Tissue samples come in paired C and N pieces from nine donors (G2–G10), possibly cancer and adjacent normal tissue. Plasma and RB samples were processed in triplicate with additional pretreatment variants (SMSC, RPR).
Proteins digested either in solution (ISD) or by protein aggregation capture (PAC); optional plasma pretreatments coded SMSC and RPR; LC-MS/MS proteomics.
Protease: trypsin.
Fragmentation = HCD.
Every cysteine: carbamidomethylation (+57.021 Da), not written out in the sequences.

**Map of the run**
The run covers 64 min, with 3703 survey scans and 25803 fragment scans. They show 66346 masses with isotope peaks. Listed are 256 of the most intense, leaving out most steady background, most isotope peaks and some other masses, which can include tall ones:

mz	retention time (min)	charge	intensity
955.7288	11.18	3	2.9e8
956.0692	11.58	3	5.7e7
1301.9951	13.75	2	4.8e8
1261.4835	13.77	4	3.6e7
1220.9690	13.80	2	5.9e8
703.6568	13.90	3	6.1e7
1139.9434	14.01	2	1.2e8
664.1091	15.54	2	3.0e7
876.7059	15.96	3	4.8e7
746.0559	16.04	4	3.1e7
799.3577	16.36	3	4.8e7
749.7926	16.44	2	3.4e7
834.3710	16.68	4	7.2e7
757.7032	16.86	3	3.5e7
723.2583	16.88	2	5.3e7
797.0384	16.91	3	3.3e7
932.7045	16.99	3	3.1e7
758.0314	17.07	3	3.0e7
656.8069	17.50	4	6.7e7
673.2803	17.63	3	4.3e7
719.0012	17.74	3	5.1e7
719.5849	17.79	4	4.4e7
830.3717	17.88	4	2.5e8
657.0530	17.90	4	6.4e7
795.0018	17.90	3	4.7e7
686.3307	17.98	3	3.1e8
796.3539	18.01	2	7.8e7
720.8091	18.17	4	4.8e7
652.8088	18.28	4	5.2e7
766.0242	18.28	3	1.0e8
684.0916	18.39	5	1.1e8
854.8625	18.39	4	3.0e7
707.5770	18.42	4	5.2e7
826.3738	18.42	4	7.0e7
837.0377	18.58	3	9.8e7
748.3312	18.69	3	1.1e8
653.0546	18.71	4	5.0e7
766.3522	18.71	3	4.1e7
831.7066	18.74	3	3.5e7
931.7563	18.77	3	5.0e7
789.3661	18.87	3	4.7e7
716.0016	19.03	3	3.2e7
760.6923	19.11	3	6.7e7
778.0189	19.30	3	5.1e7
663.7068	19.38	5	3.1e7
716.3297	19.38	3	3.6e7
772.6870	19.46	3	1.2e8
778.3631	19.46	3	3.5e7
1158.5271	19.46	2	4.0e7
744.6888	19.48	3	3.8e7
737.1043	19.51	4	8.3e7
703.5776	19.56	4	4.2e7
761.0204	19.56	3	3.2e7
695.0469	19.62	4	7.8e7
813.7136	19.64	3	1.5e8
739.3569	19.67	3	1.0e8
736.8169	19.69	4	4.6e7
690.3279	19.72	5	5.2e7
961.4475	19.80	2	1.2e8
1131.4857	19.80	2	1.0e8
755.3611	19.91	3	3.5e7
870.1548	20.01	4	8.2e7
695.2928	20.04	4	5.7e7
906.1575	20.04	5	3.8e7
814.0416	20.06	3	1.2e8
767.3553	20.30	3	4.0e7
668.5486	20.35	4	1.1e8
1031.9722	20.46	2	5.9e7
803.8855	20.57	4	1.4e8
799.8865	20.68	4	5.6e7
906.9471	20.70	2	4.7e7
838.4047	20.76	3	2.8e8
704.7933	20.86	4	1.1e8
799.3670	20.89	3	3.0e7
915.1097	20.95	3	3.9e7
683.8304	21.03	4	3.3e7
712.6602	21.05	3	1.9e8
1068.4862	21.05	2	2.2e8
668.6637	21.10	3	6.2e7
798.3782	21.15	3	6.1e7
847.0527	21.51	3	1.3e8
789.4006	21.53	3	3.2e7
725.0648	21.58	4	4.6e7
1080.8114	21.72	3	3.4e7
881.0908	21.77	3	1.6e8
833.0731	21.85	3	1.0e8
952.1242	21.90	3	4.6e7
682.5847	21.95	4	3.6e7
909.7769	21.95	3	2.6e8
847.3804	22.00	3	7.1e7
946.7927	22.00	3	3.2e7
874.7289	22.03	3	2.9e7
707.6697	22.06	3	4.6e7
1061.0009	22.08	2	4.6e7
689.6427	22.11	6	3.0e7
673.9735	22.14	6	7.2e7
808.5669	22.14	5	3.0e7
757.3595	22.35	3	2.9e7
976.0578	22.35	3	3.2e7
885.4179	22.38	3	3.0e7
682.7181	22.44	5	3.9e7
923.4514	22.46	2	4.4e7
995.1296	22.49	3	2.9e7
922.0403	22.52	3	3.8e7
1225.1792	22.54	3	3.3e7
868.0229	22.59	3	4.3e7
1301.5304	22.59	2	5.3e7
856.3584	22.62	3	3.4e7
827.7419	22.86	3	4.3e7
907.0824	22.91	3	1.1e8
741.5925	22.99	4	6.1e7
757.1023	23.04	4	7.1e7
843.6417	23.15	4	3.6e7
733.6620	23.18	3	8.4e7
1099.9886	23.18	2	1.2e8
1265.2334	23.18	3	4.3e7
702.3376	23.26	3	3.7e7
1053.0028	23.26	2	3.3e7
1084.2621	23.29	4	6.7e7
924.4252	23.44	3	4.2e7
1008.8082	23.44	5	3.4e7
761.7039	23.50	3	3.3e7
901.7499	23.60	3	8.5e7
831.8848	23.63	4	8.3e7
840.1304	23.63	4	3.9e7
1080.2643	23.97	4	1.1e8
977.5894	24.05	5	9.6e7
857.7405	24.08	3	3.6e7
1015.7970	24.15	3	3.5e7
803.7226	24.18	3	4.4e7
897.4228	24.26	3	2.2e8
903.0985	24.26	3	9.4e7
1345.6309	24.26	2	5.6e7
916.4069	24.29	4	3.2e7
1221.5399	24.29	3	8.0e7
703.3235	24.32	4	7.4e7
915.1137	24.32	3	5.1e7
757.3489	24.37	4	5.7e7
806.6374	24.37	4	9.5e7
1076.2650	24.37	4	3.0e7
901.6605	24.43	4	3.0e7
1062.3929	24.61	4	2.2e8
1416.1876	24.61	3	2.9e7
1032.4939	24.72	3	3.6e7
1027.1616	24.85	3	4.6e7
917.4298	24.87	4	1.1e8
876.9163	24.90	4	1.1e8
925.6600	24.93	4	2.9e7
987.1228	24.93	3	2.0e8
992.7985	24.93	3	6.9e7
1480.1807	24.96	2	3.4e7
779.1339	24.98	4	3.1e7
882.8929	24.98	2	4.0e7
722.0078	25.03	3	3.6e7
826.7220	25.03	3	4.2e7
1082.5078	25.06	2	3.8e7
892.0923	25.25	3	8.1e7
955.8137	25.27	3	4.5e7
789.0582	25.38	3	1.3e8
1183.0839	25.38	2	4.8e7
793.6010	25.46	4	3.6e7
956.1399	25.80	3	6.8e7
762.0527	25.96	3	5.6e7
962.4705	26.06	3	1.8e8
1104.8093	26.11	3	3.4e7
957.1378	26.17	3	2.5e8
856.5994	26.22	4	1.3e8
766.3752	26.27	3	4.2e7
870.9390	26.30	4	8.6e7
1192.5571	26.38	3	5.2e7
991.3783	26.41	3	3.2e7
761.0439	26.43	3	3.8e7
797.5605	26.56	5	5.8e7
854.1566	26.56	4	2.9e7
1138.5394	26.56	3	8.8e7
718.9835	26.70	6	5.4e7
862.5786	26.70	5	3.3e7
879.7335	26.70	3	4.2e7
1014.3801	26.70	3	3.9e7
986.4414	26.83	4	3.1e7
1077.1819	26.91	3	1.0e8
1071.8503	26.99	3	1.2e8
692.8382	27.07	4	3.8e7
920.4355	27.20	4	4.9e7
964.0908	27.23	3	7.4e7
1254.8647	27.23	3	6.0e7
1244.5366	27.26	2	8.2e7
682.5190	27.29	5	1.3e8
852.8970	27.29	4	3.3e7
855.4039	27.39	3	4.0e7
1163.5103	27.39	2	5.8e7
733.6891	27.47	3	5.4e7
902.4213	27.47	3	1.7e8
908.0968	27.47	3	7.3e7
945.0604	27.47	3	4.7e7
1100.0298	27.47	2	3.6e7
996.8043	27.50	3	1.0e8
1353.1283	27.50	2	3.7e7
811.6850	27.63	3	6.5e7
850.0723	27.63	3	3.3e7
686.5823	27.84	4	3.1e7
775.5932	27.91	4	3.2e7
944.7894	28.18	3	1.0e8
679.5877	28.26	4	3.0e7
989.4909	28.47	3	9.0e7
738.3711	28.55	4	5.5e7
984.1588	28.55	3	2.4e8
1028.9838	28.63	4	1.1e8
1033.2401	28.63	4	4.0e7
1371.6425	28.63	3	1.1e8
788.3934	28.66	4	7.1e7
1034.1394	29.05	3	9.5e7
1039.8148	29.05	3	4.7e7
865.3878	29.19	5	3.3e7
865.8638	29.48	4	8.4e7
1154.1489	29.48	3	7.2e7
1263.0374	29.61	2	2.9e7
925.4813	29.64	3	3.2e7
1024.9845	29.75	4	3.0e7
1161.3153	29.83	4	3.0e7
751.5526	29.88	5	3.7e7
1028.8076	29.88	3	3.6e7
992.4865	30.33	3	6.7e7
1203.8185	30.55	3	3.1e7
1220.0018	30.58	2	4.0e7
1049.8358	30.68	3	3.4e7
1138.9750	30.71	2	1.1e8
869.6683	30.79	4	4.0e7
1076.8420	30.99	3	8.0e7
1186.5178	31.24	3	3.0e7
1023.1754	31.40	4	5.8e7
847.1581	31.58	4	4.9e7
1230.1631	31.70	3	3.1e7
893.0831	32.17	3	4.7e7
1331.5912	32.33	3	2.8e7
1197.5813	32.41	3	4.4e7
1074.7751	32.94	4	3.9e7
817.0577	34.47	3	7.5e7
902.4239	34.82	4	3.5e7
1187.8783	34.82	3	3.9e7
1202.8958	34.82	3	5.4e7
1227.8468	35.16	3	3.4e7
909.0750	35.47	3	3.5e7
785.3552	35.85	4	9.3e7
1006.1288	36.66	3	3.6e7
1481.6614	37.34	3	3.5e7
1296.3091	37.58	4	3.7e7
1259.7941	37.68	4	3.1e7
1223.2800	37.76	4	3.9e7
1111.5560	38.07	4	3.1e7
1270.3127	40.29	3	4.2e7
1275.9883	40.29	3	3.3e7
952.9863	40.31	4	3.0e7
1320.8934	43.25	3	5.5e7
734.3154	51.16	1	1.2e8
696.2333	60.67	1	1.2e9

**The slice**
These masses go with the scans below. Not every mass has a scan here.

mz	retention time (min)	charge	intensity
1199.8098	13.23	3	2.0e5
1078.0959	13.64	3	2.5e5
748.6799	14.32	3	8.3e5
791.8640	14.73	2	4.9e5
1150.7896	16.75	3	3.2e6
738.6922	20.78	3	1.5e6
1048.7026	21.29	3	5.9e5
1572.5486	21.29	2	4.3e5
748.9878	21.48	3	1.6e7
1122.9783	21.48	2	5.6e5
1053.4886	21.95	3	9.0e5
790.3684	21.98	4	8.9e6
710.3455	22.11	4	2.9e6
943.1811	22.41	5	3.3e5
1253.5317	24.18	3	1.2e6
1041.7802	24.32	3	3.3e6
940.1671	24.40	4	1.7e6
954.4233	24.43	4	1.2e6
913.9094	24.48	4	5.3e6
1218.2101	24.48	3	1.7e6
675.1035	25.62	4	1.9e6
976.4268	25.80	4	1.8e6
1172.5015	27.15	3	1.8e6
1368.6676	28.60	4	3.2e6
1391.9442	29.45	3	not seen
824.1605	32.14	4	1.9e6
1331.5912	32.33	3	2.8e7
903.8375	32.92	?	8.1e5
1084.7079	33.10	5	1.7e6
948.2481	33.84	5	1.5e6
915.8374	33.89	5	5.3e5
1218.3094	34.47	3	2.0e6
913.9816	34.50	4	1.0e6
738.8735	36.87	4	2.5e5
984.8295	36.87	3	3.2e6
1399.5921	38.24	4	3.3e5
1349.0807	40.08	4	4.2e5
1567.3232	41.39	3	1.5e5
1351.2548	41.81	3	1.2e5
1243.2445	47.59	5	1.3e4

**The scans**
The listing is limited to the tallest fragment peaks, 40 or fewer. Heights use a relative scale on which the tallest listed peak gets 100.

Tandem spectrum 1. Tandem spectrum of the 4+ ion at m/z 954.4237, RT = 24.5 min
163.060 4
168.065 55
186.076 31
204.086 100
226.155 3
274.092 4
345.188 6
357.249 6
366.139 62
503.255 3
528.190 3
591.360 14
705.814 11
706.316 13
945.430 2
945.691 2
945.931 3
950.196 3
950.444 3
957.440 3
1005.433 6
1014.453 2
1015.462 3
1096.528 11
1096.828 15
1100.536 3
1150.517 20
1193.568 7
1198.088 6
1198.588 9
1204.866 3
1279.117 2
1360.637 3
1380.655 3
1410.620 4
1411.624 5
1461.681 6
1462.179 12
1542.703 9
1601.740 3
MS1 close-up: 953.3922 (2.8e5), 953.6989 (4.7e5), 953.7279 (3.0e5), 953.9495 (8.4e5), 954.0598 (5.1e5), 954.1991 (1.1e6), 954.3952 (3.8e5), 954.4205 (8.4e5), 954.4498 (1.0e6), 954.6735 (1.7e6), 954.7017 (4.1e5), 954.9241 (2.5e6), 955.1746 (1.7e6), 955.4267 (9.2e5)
Proposed peptide: no peptide assigned

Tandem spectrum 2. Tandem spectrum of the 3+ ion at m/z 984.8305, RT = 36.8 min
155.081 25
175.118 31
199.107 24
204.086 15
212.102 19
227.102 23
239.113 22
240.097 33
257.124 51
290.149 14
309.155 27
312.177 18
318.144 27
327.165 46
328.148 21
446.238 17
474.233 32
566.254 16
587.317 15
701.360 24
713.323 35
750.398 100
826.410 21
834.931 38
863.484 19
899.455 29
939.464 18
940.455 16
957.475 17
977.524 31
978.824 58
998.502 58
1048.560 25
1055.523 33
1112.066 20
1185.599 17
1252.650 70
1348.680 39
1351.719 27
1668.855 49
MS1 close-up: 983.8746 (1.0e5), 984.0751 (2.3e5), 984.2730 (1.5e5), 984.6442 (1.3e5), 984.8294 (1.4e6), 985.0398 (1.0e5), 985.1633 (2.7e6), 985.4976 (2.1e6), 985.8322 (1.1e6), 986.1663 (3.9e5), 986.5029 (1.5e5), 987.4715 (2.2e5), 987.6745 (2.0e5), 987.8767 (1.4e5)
Proposed peptide: QQPTQFINPETPGYVGFANLPNQVHR
Match probability: 99%
Peak labels: 175.118 [y1+], 312.177 [y2+], 750.398 [y6+], 863.484 [y7+], 977.524 [y8+], 1048.560 [y9+], 1252.650 [y11+], 1351.719 [y12+], 1668.855 [y15+], 834.931 [y15++], 998.502 [y18++], 1055.523 [y19++], 1112.066 [y20++], 1185.599 [y21++], 1348.680 [y24++], 899.455 [y24+++], 257.124 [b2+], 957.475 [b8+], 239.113 [b2-H2O+], 240.097 [b2-NH3+], 566.254 [b5-NH3+], 713.323 [b6-NH3+], 826.410 [b7-NH3+], 939.464 [b8-H2O+], 940.455 [b8-NH3+], 978.824 [precursor-H2O+++], 155.081 [internal-PG], 199.107 [internal-PT], 212.102 [internal-NP], 227.102 [internal-PE], 309.155 [internal-QPT-H2O], 318.144 [internal-PGY], 327.165 [internal-QPT], 328.148 [internal-PET], 446.238 [internal-FANL], 474.233 [internal-PTQF], 587.317 [internal-PTQFI], 701.360 [internal-PTQFIN]

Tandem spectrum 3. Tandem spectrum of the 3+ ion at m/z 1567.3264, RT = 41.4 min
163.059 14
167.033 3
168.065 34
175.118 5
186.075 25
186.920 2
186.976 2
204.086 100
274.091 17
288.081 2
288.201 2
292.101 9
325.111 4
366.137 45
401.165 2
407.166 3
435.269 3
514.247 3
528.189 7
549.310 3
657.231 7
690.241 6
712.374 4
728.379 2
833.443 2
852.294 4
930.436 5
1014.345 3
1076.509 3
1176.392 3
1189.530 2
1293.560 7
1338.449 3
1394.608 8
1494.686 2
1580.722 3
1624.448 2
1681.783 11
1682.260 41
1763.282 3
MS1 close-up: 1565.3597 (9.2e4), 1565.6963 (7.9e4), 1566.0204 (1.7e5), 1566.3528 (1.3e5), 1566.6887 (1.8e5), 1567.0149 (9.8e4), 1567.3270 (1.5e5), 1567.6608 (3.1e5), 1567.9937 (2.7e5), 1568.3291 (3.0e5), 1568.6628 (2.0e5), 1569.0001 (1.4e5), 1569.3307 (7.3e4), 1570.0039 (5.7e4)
Proposed peptide: not identified

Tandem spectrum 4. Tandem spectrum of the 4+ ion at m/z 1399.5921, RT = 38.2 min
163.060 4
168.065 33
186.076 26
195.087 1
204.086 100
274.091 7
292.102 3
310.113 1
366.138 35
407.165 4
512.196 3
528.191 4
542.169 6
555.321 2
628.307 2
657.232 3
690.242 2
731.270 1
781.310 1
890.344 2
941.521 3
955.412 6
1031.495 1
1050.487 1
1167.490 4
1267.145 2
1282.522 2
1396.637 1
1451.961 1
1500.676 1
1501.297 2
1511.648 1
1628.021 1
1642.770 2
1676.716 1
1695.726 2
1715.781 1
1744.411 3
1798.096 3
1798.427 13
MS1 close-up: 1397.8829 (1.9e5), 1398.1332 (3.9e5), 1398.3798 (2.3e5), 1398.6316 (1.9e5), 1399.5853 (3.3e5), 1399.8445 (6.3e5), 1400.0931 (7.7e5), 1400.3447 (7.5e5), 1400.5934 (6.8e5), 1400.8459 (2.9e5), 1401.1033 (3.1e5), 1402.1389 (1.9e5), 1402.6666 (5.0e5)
Proposed peptide: no peptide assigned

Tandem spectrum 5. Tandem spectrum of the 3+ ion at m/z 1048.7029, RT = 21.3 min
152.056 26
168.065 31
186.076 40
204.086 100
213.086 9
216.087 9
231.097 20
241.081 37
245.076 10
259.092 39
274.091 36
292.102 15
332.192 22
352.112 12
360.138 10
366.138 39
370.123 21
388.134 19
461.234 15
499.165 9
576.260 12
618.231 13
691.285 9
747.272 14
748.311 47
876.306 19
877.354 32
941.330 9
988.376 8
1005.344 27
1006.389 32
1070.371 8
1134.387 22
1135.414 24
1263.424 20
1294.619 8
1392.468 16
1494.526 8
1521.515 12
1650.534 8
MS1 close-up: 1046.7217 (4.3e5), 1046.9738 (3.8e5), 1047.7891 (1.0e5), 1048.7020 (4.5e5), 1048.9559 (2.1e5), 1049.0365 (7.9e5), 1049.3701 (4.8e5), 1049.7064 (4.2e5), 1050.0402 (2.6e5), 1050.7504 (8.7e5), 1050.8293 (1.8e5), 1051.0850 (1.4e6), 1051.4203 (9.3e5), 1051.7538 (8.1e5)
Proposed peptide: TEEEEEEEEEEEEDDEEEEGDDEGQK
Match probability: 99%
Peak labels: 332.192 [y3+], 461.234 [y4+], 576.260 [y5+], 691.285 [y6+], 748.311 [y7+], 877.354 [y8+], 1006.389 [y9+], 1494.526 [y13+], 941.330 [y16++], 1070.371 [y18++], 231.097 [b2+], 360.138 [b3+], 747.272 [b6+], 876.306 [b7+], 1005.344 [b8+], 1134.387 [b9+], 1263.424 [b10+], 1392.468 [b11+], 1521.515 [b12+], 366.138 [y7-NH3++], 988.376 [y9-H2O+], 213.086 [b2-H2O+], 241.081 [internal-EE-H2O], 245.076 [internal-ED], 259.092 [internal-EE], 370.123 [internal-EEE-H2O], 388.134 [internal-EEE]

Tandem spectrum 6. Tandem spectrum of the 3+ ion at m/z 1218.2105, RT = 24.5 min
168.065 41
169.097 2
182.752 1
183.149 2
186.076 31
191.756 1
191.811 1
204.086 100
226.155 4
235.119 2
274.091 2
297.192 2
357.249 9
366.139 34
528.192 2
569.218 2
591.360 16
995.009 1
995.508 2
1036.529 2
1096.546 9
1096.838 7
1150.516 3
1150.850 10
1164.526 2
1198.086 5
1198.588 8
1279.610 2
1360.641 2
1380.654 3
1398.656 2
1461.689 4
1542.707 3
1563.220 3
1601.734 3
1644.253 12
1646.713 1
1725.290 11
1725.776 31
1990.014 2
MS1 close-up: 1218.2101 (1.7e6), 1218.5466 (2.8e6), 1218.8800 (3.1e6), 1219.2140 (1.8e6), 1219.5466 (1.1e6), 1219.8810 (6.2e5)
Proposed peptide: APKPVEMVEN(HexNAc5Hex4)STDPHPIK
Match probability: 90%
Peak labels: 357.249 [y3+], 591.360 [y5+], 169.097 [b2+], 297.192 [b3+], 1398.656 [b13+], 1380.654 [b13-H2O+], 168.065 [HexNAc-2H2O oxonium], 186.076 [HexNAc-H2O oxonium], 204.086 [HexNAc oxonium], 366.139 [HexHexNAc oxonium], 528.192 [Hex2HexNAc oxonium], 995.009 [Y0++], 1096.546 [Y1++], 1198.086 [Y2++], 226.155 [internal-PK], 235.119 [internal-PH], 995.508 [Y0++ isotope], 1198.588 [Y2++ isotope]

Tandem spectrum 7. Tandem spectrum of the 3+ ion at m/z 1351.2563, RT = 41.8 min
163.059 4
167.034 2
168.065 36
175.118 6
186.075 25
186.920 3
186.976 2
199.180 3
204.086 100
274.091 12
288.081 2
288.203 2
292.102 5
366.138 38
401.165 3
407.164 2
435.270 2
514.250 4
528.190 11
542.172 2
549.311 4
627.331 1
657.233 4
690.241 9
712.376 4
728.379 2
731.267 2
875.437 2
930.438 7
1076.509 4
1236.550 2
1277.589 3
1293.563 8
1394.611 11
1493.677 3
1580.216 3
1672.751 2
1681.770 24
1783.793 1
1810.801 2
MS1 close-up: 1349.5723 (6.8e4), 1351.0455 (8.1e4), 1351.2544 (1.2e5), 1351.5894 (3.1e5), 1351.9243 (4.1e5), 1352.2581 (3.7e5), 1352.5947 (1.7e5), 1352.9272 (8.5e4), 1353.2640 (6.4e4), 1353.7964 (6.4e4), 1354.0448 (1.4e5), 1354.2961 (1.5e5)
Proposed peptide: no confident match

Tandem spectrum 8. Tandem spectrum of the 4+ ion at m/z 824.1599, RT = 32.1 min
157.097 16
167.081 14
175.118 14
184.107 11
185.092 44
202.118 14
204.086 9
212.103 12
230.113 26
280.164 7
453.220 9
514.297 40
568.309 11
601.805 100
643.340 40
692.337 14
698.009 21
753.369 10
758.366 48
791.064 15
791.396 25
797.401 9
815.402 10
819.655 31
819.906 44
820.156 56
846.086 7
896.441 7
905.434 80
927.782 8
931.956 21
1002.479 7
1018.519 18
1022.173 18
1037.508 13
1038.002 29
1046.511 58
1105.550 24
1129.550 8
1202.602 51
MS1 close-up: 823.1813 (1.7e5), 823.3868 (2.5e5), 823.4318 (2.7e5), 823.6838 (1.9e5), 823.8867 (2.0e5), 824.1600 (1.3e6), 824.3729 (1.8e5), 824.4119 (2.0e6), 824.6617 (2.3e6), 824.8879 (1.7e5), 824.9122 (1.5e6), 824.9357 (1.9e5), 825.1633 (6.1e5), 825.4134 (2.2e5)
Proposed peptide: QTPSGPTKPSEGPAKVEEEAAPSIFDEPLER
Match probability: 90%
Peak labels: 175.118 [y1+], 514.297 [y4+], 643.340 [y5+], 758.366 [y6+], 905.434 [y7+], 453.220 [y7++], 1018.519 [y8+], 1105.550 [y9+], 1202.602 [y10+], 601.805 [y10++], 1022.173 [y29+++], 230.113 [b2+], 1046.511 [b21++], 698.009 [b21+++], 846.086 [b25+++], 212.103 [b2-H2O+], 1002.479 [b20-NH3++], 1037.508 [b21-H2O++], 1038.002 [b21-NH3++], 1129.550 [b23-H2O++], 202.118 [a2+], 819.655 [precursor-H2O++++], 819.906 [precursor-NH3++++], 157.097 [internal-PS-CO], 167.081 [internal-PS-H2O], 185.092 [internal-PS], 568.309 [internal-PSGPTK], 820.156 [precursor-NH3++++ isotope]

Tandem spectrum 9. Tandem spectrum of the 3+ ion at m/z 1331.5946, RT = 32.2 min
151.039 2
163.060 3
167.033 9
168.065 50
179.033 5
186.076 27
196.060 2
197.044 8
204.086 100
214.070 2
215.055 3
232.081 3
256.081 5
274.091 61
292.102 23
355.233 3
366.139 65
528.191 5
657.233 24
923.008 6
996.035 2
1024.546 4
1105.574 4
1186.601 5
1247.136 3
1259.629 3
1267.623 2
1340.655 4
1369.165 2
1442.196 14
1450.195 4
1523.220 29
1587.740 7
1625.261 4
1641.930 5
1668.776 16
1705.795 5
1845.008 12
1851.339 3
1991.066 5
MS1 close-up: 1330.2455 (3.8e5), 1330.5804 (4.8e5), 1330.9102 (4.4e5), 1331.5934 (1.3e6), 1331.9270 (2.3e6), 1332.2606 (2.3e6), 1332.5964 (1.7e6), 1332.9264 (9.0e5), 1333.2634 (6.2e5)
Proposed peptide: unidentified

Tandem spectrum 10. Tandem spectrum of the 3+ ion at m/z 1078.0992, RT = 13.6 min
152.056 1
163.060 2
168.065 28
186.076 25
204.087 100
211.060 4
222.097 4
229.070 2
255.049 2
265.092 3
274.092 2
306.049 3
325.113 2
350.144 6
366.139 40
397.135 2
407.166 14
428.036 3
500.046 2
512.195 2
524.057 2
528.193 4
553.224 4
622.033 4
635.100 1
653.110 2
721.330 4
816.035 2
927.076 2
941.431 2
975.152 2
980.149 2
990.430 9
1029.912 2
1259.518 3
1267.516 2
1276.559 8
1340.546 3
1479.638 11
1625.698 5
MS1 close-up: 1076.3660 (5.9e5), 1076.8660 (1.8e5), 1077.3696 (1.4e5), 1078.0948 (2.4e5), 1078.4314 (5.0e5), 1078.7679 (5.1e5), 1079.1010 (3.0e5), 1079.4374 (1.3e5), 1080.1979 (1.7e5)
Proposed peptide: no peptide assigned

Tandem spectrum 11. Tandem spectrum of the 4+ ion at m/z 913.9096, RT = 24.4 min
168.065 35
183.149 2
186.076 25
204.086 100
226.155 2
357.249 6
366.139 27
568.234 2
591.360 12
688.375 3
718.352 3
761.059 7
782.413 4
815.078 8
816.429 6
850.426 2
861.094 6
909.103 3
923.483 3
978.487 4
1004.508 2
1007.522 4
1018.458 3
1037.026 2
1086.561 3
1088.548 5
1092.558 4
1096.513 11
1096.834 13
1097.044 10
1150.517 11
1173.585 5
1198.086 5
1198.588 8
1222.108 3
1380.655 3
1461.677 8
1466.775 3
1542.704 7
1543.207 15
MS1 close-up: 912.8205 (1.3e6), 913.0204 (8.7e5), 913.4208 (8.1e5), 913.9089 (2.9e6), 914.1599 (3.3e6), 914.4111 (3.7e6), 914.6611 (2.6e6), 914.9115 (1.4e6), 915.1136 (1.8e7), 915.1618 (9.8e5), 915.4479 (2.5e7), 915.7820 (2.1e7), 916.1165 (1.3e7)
Proposed peptide: no reliable match

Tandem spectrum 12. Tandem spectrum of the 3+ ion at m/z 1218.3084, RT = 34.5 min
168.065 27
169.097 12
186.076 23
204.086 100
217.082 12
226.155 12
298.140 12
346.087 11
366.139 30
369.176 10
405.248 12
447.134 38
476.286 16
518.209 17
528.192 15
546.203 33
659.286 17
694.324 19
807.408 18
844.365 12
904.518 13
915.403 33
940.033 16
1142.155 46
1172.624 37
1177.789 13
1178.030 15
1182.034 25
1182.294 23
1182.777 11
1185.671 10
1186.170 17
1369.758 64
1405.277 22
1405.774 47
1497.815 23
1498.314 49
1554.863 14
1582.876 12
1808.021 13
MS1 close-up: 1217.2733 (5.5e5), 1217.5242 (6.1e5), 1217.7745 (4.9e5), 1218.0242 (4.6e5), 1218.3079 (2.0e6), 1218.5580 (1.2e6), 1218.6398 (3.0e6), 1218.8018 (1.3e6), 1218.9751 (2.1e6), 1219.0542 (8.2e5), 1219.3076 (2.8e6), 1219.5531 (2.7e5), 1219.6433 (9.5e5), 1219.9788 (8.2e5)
Proposed peptide: TDDDVIGQAPAEASPPPIAPKPVTIPASQVSTQNLK
Match probability: 90%
Peak labels: 1172.624 [y11+], 1582.876 [y15+], 1808.021 [y17+], 904.518 [y17++], 940.033 [y18++], 1142.155 [y22++], 1185.671 [y23++], 1369.758 [y27++], 1405.277 [y28++], 1497.815 [y30++], 217.082 [b2+], 447.134 [b4+], 546.203 [b5+], 659.286 [b6+], 844.365 [b8+], 915.403 [b9+], 528.192 [b5-H2O+], 518.209 [a5+], 169.097 [internal-AP], 226.155 [internal-PK], 298.140 [internal-PAE], 346.087 [internal-DDD], 369.176 [internal-APAE], 405.248 [internal-PPPI], 476.286 [internal-PPPIA], 1186.170 [y23++ isotope], 1405.774 [y28++ isotope], 1498.314 [y30++ isotope]

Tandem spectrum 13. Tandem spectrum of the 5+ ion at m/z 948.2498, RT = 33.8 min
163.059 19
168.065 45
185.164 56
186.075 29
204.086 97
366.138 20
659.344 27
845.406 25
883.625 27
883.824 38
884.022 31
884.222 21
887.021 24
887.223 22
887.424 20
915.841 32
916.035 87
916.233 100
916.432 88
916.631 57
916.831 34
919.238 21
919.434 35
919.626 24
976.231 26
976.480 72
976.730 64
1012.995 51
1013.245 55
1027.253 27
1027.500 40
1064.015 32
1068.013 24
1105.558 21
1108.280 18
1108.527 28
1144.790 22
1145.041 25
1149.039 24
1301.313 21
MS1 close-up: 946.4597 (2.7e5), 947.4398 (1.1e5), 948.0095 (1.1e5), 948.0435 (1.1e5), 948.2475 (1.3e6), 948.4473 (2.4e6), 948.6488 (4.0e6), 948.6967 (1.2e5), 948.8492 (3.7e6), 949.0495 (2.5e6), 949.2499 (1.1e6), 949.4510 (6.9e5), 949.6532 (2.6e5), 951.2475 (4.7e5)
Proposed peptide: no peptide assigned

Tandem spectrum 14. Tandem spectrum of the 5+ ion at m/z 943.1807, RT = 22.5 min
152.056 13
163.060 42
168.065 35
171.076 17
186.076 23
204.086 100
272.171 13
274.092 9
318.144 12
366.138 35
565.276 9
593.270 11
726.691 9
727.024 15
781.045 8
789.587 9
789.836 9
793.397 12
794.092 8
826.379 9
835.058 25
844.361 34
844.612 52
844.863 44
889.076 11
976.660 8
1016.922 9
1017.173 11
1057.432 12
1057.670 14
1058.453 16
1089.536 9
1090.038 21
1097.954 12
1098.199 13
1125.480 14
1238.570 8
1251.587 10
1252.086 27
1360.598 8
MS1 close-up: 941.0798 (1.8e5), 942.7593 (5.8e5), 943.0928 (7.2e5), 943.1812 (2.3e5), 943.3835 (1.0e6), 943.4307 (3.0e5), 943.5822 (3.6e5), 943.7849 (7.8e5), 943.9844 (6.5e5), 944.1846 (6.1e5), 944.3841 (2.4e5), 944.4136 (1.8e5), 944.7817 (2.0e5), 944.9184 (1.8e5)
Proposed peptide: not identified

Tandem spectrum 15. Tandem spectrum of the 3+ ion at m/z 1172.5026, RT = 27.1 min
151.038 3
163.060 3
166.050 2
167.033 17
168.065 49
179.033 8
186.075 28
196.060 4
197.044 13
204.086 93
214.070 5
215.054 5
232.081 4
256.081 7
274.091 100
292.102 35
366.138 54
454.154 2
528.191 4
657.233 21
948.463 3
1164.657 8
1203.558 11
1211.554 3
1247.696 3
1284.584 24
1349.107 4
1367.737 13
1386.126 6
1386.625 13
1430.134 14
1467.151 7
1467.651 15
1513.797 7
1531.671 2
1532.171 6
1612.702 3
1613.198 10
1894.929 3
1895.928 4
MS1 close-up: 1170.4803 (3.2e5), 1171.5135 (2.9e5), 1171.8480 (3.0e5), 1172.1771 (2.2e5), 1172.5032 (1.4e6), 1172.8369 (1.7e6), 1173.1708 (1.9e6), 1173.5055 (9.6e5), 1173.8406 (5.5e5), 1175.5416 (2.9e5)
Proposed peptide: unidentified

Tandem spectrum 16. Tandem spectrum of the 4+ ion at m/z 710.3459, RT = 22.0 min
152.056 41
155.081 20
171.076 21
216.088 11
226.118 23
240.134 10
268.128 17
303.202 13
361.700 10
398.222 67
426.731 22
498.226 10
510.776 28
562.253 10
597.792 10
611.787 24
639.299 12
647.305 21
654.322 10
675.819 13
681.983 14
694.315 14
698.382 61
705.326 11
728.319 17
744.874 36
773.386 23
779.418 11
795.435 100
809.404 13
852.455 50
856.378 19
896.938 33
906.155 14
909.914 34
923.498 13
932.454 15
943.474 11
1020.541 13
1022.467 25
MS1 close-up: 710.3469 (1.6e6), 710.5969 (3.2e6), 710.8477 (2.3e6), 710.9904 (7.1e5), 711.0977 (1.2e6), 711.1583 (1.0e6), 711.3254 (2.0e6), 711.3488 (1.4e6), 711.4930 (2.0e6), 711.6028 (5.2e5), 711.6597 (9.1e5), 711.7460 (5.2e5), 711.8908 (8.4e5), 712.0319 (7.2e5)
Proposed peptide: GAP(ox)GEKGEGGPP(ox)GVAGPP(ox)GGSGPAGPP(ox)GPQGVK
Match probability: 30%
Peak labels: 303.202 [y3+], 698.382 [y7+], 795.435 [y8+], 398.222 [y8++], 852.455 [y9+], 426.731 [y9++], 923.498 [y10+], 1020.541 [y11+], 510.776 [y11++], 744.874 [y17++], 773.386 [y18++], 943.474 [y22++], 856.378 [b10+], 562.253 [b13++], 611.787 [b14++], 647.305 [b15++], 675.819 [b16++], 909.914 [b22++], 1022.467 [b25++], 155.081 [internal-GP], 171.076 [internal-P(ox)G], 226.118 [internal-PQ], 268.128 [internal-GPP(ox)]

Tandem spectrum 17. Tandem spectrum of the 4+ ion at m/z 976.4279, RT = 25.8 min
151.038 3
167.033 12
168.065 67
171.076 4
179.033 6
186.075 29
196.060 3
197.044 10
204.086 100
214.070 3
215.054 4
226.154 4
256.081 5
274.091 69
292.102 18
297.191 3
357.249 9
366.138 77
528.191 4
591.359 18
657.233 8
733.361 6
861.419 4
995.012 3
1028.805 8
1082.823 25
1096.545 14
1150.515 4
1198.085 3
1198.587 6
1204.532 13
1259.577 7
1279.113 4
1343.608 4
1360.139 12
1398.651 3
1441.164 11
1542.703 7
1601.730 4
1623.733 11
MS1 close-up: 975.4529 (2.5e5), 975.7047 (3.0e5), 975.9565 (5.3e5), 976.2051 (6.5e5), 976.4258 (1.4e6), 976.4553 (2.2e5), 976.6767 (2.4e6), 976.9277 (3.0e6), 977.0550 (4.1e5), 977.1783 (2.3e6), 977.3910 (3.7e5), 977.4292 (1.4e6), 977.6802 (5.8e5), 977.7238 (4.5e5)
Proposed peptide: no confident match

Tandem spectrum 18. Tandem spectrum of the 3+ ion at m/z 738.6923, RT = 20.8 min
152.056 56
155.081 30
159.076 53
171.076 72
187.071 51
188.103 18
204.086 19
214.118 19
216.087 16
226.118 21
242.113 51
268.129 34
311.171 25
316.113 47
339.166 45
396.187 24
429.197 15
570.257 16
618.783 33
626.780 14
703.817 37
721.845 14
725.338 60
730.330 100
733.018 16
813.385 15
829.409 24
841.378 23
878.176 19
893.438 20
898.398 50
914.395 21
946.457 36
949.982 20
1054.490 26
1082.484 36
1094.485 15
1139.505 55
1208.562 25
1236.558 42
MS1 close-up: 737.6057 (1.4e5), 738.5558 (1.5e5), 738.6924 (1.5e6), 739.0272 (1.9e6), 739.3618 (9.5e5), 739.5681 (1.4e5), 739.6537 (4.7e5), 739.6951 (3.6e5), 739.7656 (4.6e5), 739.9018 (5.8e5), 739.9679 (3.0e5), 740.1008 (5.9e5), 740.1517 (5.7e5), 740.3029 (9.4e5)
Proposed peptide: DAELQSKPQDGVSNNNEIQK
Match probability: 90%
Peak labels: 946.457 [y8+], 721.845 [y13++], 829.409 [y15++], 893.438 [y16++], 949.982 [y17++], 187.071 [b2+], 316.113 [b3+], 429.197 [b4+], 159.076 [a2+], 733.018 [precursor-NH3+++]

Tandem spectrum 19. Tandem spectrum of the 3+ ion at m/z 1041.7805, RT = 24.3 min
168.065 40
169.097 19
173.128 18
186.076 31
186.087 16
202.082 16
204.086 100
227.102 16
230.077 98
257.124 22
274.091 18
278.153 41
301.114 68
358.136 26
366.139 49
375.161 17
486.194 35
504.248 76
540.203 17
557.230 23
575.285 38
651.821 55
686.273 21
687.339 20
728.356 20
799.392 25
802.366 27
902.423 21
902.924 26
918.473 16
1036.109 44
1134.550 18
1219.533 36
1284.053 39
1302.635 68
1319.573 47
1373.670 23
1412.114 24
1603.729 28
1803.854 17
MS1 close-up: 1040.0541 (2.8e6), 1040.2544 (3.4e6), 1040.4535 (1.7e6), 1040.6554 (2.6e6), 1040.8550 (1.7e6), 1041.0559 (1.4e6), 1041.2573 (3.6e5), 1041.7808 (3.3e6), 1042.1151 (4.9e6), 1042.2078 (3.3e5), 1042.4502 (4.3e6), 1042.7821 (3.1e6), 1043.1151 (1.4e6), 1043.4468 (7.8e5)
Proposed peptide: NDAGQAECSCQVTVDDAPASENTKAPEMK
Match probability: 99%
Peak labels: 278.153 [y2+], 504.248 [y4+], 575.285 [y5+], 918.473 [y8+], 1134.550 [y10+], 1302.635 [y12+], 651.821 [y12++], 1373.670 [y13+], 687.339 [y13++], 1603.729 [y15+], 802.366 [y15++], 1803.854 [y17+], 902.423 [y17++], 1219.533 [y22++], 1284.053 [y23++], 1319.573 [y24++], 1412.114 [y26++], 230.077 [b2+], 301.114 [b3+], 358.136 [b4+], 486.194 [b5+], 557.230 [b6+], 686.273 [b7+], 540.203 [b6-NH3+], 202.082 [a2+], 1036.109 [precursor-NH3+++], 169.097 [internal-AP], 186.087 [internal-GQ], 227.102 [internal-PE], 257.124 [internal-AGQ], 902.924 [y17++ isotope]

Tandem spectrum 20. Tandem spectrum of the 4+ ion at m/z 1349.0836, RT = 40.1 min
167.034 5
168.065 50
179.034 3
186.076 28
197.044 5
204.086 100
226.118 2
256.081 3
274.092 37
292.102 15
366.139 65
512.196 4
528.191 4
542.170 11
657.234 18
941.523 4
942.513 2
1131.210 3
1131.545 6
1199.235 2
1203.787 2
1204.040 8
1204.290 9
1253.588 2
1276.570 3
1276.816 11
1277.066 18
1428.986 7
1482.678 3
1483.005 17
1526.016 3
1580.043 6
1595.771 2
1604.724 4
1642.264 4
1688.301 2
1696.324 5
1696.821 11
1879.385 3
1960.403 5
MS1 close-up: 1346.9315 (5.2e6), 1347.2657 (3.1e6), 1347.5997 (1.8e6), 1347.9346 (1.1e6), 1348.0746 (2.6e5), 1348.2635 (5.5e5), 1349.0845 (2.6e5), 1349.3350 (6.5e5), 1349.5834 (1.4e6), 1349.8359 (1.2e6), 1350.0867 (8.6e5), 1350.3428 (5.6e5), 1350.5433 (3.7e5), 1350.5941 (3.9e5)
Proposed peptide: no confident match

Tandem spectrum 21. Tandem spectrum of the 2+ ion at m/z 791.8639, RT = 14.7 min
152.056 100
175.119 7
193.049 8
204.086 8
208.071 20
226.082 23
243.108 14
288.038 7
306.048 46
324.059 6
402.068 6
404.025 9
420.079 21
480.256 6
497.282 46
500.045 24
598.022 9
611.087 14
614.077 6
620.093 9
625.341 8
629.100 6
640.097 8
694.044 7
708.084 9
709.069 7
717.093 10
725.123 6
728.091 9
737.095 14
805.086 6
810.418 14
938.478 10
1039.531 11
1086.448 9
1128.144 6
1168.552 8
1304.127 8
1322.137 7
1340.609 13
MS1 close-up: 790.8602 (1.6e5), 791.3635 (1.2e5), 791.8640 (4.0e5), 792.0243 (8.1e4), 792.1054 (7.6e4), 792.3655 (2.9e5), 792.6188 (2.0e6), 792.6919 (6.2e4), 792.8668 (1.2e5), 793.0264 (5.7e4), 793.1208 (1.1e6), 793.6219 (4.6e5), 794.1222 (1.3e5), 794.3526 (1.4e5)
Proposed peptide: NQGDETQGQQPPQR
Match probability: 99%
Peak labels: 175.119 [y1+], 497.282 [y4+], 625.341 [y5+], 810.418 [y7+], 938.478 [y8+], 1039.531 [y9+], 1340.609 [y12+], 243.108 [b2+], 1086.448 [b10+], 480.256 [y4-NH3+], 226.082 [b2-NH3+]

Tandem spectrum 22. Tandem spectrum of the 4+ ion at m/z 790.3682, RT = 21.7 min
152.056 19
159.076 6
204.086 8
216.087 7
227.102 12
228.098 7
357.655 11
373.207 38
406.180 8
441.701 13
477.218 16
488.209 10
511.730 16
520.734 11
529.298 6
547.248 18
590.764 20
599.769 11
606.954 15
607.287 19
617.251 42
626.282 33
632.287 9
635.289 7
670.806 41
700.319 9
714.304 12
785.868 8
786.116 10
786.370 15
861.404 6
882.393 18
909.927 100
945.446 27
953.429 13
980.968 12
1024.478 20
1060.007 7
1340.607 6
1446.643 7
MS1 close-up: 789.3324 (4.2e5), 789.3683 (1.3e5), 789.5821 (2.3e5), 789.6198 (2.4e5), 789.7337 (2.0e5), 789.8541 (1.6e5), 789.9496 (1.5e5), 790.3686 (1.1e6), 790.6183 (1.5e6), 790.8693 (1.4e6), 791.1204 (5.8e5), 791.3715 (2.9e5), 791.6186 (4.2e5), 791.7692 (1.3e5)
Proposed peptide: RSEDEPPAASASAAPPPQRDEEEPDGVPEK
Match probability: 99%
Peak labels: 373.207 [y3+], 529.298 [y5+], 700.319 [y12++], 861.404 [y15++], 909.927 [y16++], 606.954 [y16+++], 945.446 [y17++], 980.968 [y18++], 1024.478 [y19++], 1060.007 [y20++], 488.209 [b4+], 617.251 [b5+], 714.304 [b6+], 357.655 [b6++], 406.180 [b7++], 882.393 [b8+], 441.701 [b8++], 953.429 [b9+], 477.218 [b9++], 520.734 [b10++], 599.769 [b12++], 635.289 [b13++], 1340.607 [b14+], 670.806 [b14++], 511.730 [b10-H2O++], 547.248 [b11-H2O++], 590.764 [b12-H2O++], 626.282 [b13-H2O++], 785.868 [precursor-H2O++++], 786.116 [precursor-NH3++++], 159.076 [internal-AS], 227.102 [internal-EP], 607.287 [y16+++ isotope], 786.370 [precursor-NH3++++ isotope]

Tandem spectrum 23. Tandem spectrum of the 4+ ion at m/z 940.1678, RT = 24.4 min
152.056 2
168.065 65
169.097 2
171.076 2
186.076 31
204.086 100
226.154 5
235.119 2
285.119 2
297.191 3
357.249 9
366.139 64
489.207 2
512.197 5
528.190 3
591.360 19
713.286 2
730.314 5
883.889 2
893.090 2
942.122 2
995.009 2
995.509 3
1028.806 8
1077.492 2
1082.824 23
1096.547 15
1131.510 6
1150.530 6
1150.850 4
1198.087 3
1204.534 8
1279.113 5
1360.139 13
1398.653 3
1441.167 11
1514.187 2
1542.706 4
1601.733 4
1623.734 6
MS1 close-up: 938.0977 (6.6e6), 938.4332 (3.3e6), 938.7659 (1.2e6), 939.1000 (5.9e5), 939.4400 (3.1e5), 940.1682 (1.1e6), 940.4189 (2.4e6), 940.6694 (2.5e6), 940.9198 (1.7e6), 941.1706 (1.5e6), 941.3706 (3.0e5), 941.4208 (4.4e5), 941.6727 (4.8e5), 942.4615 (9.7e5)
Proposed peptide: APKPVEMVEN(HexNAc4Hex5Fuc1)STDPHPIK
Match probability: 90%
Peak labels: 357.249 [y3+], 591.360 [y5+], 169.097 [b2+], 297.191 [b3+], 1398.653 [b13+], 168.065 [HexNAc-2H2O oxonium], 186.076 [HexNAc-H2O oxonium], 204.086 [HexNAc oxonium], 366.139 [HexHexNAc oxonium], 512.197 [HexHexNAcFuc oxonium], 528.190 [Hex2HexNAc oxonium], 995.009 [Y0++], 1096.547 [Y1++], 1198.087 [Y2++], 1279.113 [Y3++], 1360.139 [Y4++], 1441.167 [Y5++], 226.154 [internal-PK], 235.119 [internal-PH], 995.509 [Y0++ isotope]

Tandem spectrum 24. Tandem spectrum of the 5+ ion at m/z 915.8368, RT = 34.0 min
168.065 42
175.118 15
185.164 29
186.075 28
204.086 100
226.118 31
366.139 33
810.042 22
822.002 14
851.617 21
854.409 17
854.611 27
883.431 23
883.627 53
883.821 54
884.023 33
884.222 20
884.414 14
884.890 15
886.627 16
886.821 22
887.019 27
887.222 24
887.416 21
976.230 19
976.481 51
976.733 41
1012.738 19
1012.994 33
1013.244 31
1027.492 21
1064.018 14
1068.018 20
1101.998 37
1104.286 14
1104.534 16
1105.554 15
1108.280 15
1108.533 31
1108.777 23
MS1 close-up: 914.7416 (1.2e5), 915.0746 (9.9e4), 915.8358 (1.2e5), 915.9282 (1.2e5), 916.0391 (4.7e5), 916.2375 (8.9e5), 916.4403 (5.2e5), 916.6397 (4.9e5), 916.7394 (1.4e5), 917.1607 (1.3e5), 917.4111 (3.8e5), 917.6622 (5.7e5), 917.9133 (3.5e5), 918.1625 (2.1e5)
Proposed peptide: no reliable match

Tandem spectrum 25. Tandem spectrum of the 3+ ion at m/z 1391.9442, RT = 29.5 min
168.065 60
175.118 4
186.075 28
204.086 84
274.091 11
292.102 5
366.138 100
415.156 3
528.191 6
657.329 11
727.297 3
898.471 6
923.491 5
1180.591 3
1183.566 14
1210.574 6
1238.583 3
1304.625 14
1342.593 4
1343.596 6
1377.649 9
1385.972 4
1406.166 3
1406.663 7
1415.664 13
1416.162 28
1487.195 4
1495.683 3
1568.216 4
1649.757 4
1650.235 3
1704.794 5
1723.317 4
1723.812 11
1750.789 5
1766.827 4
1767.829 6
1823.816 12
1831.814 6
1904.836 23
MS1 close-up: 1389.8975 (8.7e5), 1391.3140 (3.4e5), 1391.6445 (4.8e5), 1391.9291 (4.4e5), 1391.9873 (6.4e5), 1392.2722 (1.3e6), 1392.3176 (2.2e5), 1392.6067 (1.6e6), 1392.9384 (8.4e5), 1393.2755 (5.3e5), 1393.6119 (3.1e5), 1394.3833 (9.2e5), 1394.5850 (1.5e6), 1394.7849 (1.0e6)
Proposed peptide: no confident match

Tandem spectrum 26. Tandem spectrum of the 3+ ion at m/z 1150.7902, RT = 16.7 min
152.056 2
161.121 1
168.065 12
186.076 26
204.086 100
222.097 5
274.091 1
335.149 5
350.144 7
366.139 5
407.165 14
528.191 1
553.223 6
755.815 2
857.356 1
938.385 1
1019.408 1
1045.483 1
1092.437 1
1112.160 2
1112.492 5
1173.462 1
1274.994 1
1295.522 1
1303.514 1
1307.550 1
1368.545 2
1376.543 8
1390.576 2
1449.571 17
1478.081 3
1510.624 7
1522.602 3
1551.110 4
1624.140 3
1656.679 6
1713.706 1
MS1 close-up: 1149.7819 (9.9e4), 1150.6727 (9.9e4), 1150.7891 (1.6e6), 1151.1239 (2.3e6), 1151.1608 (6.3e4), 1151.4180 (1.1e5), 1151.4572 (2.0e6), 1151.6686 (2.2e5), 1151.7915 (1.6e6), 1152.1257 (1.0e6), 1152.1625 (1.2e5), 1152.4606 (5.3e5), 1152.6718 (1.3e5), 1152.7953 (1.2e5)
Proposed peptide: none found

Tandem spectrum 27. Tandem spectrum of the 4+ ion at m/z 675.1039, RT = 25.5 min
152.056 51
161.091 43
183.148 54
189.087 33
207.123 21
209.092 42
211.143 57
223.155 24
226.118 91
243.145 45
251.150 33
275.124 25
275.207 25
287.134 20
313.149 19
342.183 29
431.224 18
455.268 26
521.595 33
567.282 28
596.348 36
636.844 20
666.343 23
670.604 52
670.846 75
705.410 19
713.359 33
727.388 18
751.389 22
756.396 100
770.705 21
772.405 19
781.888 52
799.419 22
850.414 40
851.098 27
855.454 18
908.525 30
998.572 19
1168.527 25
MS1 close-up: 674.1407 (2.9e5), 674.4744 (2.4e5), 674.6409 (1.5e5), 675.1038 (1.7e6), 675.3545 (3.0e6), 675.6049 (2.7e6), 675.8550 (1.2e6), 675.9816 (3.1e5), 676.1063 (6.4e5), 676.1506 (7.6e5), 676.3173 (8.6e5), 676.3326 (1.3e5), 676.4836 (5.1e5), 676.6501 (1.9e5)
Proposed peptide: TSNKPLMIIHHLDECPHSQALKK
Match probability: 90%
Peak labels: 275.207 [y2+], 908.525 [y8+], 713.359 [y12++], 781.888 [y13++], 521.595 [y13+++], 850.414 [y14++], 567.282 [y14+++], 756.396 [y19+++], 189.087 [b2+], 431.224 [b4+], 772.405 [b7+], 998.572 [b9+], 636.844 [b11++], 770.705 [b20+++], 851.098 [b22+++], 161.091 [a2+], 670.604 [precursor-H2O++++], 670.846 [precursor-NH3++++], 183.148 [internal-PL-CO], 211.143 [internal-PL], 223.155 [internal-IH-CO], 243.145 [internal-NK], 251.150 [internal-IH], 275.124 [internal-HH], 287.134 [internal-SQA], 342.183 [internal-PLM], 455.268 [internal-PLMI], 705.410 [internal-PLMIIH]

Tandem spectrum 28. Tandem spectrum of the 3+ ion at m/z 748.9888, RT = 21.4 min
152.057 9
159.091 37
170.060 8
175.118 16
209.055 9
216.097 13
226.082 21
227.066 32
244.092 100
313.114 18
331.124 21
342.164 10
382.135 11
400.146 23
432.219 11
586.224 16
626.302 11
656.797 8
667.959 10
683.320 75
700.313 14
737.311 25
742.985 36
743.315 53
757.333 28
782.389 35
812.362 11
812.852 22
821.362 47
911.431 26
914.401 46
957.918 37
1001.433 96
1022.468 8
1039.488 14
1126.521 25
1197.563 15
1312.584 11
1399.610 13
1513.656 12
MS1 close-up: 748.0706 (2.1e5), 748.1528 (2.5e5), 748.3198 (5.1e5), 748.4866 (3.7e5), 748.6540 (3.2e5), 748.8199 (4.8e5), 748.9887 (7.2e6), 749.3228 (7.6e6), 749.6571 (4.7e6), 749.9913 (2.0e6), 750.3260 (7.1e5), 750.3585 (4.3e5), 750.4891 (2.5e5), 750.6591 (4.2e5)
Proposed peptide: DQSSWQNSDASQEVGGHQER
Match probability: 99%
Peak labels: 175.118 [y1+], 432.219 [y3+], 626.302 [y5+], 683.320 [y6+], 342.164 [y6++], 782.389 [y7+], 911.431 [y8+], 1039.488 [y9+], 1126.521 [y10+], 1197.563 [y11+], 1312.584 [y12+], 656.797 [y12++], 1399.610 [y13+], 700.313 [y13++], 1513.656 [y14+], 757.333 [y14++], 821.362 [y15++], 914.401 [y16++], 957.918 [y17++], 1001.433 [y18++], 667.959 [y18+++], 244.092 [b2+], 331.124 [b3+], 1022.468 [y9-NH3+], 812.362 [y15-H2O++], 812.852 [y15-NH3++], 226.082 [b2-H2O+], 227.066 [b2-NH3+], 313.114 [b3-H2O+], 400.146 [b4-H2O+], 586.224 [b5-H2O+], 216.097 [a2+], 742.985 [precursor-H2O+++], 743.315 [precursor-NH3+++], 159.091 [Imm-W]

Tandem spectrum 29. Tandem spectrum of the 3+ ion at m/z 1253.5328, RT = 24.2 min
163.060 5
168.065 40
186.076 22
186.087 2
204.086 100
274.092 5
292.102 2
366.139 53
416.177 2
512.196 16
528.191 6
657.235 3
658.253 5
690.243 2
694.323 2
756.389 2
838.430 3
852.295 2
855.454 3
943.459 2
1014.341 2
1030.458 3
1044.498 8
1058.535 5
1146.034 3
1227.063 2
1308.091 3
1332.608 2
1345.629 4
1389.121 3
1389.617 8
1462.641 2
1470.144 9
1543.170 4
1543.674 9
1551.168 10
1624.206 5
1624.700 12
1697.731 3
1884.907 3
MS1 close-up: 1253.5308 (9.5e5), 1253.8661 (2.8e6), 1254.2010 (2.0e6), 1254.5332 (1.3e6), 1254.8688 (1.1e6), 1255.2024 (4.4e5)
Proposed peptide: GQTEIQVNCPPAVTENK carrying about 1874 Da of N-glycan of unsettled composition
Match probability: 90%
Peak labels: 855.454 [y8+], 186.087 [b2+], 416.177 [b4+], 756.389 [b7+], 1030.458 [b9+], 838.430 [y8-NH3+], 168.065 [HexNAc-2H2O oxonium], 186.076 [HexNAc-H2O oxonium], 204.086 [HexNAc oxonium], 366.139 [HexHexNAc oxonium], 512.196 [HexHexNAcFuc oxonium], 528.191 [Hex2HexNAc oxonium], 1044.498 [Y1++], 1146.034 [Y2++], 1227.063 [Y3++], 1308.091 [Y4++], 1389.121 [Y5++], 1884.907 [Y0+], 1389.617 [Y5++ isotope]

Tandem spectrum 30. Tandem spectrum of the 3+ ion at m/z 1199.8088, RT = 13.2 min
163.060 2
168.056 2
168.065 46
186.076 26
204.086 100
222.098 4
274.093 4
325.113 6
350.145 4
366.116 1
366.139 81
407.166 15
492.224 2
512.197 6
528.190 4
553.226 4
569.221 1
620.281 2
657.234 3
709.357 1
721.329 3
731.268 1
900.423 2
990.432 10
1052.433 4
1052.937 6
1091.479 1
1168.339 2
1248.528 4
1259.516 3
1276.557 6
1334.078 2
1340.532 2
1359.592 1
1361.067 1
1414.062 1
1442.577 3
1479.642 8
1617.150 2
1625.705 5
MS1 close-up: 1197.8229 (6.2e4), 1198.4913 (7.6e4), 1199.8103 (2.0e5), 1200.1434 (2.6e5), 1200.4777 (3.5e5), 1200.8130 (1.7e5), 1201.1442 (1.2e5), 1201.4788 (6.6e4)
Proposed peptide: NATPGDTGAGCQK carrying about 2321 Da of N-glycan of unsettled composition
Match probability: 90%
Peak labels: 492.224 [y4+], 620.281 [y6+], 721.329 [y7+], 990.432 [y10+], 1091.479 [y11+], 168.065 [HexNAc-2H2O oxonium], 186.076 [HexNAc-H2O oxonium], 204.086 [HexNAc oxonium], 366.139 [HexHexNAc oxonium], 512.197 [HexHexNAcFuc oxonium], 528.190 [Hex2HexNAc oxonium], 1276.557 [Y0+], 1479.642 [Y1+], 1625.705 [Y1+Fuc+]

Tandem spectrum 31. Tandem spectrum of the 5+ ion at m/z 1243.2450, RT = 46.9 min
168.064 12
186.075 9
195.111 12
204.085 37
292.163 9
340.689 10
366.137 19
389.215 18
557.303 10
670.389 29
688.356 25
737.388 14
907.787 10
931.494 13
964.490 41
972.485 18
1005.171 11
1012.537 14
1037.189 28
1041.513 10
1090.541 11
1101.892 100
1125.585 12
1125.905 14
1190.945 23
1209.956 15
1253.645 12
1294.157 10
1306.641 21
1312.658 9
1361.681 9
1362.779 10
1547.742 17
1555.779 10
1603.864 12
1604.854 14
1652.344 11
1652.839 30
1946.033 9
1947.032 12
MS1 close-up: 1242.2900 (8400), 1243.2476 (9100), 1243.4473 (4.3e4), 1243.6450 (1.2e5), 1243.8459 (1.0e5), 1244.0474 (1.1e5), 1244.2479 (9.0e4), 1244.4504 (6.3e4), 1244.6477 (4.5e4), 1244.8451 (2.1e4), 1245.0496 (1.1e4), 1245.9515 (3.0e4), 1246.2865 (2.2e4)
Proposed peptide: unassigned

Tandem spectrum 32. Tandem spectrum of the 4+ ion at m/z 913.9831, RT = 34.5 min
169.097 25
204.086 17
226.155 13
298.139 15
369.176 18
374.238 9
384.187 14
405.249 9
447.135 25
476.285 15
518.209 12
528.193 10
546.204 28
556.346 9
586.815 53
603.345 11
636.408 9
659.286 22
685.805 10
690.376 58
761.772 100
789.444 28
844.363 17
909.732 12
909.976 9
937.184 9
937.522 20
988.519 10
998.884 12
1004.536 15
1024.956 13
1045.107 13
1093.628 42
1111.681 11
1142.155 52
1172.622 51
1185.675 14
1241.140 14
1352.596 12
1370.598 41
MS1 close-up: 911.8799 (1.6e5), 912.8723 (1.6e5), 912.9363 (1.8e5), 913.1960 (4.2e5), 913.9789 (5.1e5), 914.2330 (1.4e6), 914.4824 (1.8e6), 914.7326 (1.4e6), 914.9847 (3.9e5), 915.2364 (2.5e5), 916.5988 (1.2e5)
The same neutral mass as scan 12, in a different charge state and at about the same time. The peaks in common include that scan's b4+, b5+, b6+, b8+, y11+, y22++ and y23++.
Proposed peptide: TDDDVIGQAPAEASPPPIAPKPVTIPASQVSTQNLK
Match probability: 90%
Peak labels: 374.238 [y3+], 603.345 [y5+], 690.376 [y6+], 789.444 [y7+], 1004.536 [y9+], 1172.622 [y11+], 586.815 [y11++], 1045.107 [y20++], 1093.628 [y21++], 1142.155 [y22++], 761.772 [y22+++], 1185.675 [y23++], 937.184 [y28+++], 998.884 [y30+++], 447.135 [b4+], 546.204 [b5+], 659.286 [b6+], 844.363 [b8+], 1370.598 [b14+], 1241.140 [b25++], 528.193 [b5-H2O+], 1352.596 [b14-H2O+], 518.209 [a5+], 909.732 [precursor-NH3++++], 169.097 [internal-AP], 226.155 [internal-PK], 298.139 [internal-PAE], 369.176 [internal-APAE], 384.187 [internal-PASQ], 405.249 [internal-PPPI], 476.285 [internal-PPPIA], 636.408 [internal-PKPVTI], 909.976 [precursor-NH3++++ isotope], 937.522 [y28+++ isotope]

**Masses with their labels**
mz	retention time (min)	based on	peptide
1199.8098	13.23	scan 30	NATPGDTGAGCQK carrying about 2321 Da of N-glycan of unsettled composition
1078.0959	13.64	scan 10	unknown
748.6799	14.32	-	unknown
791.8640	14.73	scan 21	NQGDETQGQQPPQR
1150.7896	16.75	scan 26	unknown
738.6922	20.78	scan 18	DAELQSKPQDGVSNNNEIQK
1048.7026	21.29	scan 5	TEEEEEEEEEEEEDDEEEEGDDEGQK
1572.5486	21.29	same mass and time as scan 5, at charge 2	TEEEEEEEEEEEEDDEEEEGDDEGQK
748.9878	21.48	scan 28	DQSSWQNSDASQEVGGHQER
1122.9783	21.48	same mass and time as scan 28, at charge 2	DQSSWQNSDASQEVGGHQER
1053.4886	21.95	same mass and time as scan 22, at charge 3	RSEDEPPAASASAAPPPQRDEEEPDGVPEK
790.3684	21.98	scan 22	RSEDEPPAASASAAPPPQRDEEEPDGVPEK
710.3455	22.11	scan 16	GAP(ox)GEKGEGGPP(ox)GVAGPP(ox)GGSGPAGPP(ox)GPQGVK (only a guess)
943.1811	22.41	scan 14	unknown
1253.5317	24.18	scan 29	GQTEIQVNCPPAVTENK, glycosylated (about 1874 Da of glycan, composition uncertain)
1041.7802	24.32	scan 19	NDAGQAECSCQVTVDDAPASENTKAPEMK
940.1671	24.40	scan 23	APKPVEMVEN(HexNAc4Hex5Fuc1)STDPHPIK
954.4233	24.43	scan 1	unknown
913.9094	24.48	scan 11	unknown
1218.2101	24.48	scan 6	APKPVEMVEN(HexNAc5Hex4)STDPHPIK
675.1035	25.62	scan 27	TSNKPLMIIHHLDECPHSQALKK
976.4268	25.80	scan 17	unknown
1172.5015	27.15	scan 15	unknown
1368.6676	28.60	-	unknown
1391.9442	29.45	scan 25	unknown
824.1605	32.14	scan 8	QTPSGPTKPSEGPAKVEEEAAPSIFDEPLER
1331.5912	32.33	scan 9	unknown
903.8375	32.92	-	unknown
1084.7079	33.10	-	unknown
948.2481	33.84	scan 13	unknown
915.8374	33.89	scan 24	unknown
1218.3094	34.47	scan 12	TDDDVIGQAPAEASPPPIAPKPVTIPASQVSTQNLK
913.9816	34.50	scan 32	TDDDVIGQAPAEASPPPIAPKPVTIPASQVSTQNLK
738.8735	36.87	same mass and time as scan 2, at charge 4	QQPTQFINPETPGYVGFANLPNQVHR
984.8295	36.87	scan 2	QQPTQFINPETPGYVGFANLPNQVHR
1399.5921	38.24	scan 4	unknown
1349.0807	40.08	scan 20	unknown
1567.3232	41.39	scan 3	unknown
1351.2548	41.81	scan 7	unknown
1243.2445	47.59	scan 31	unknown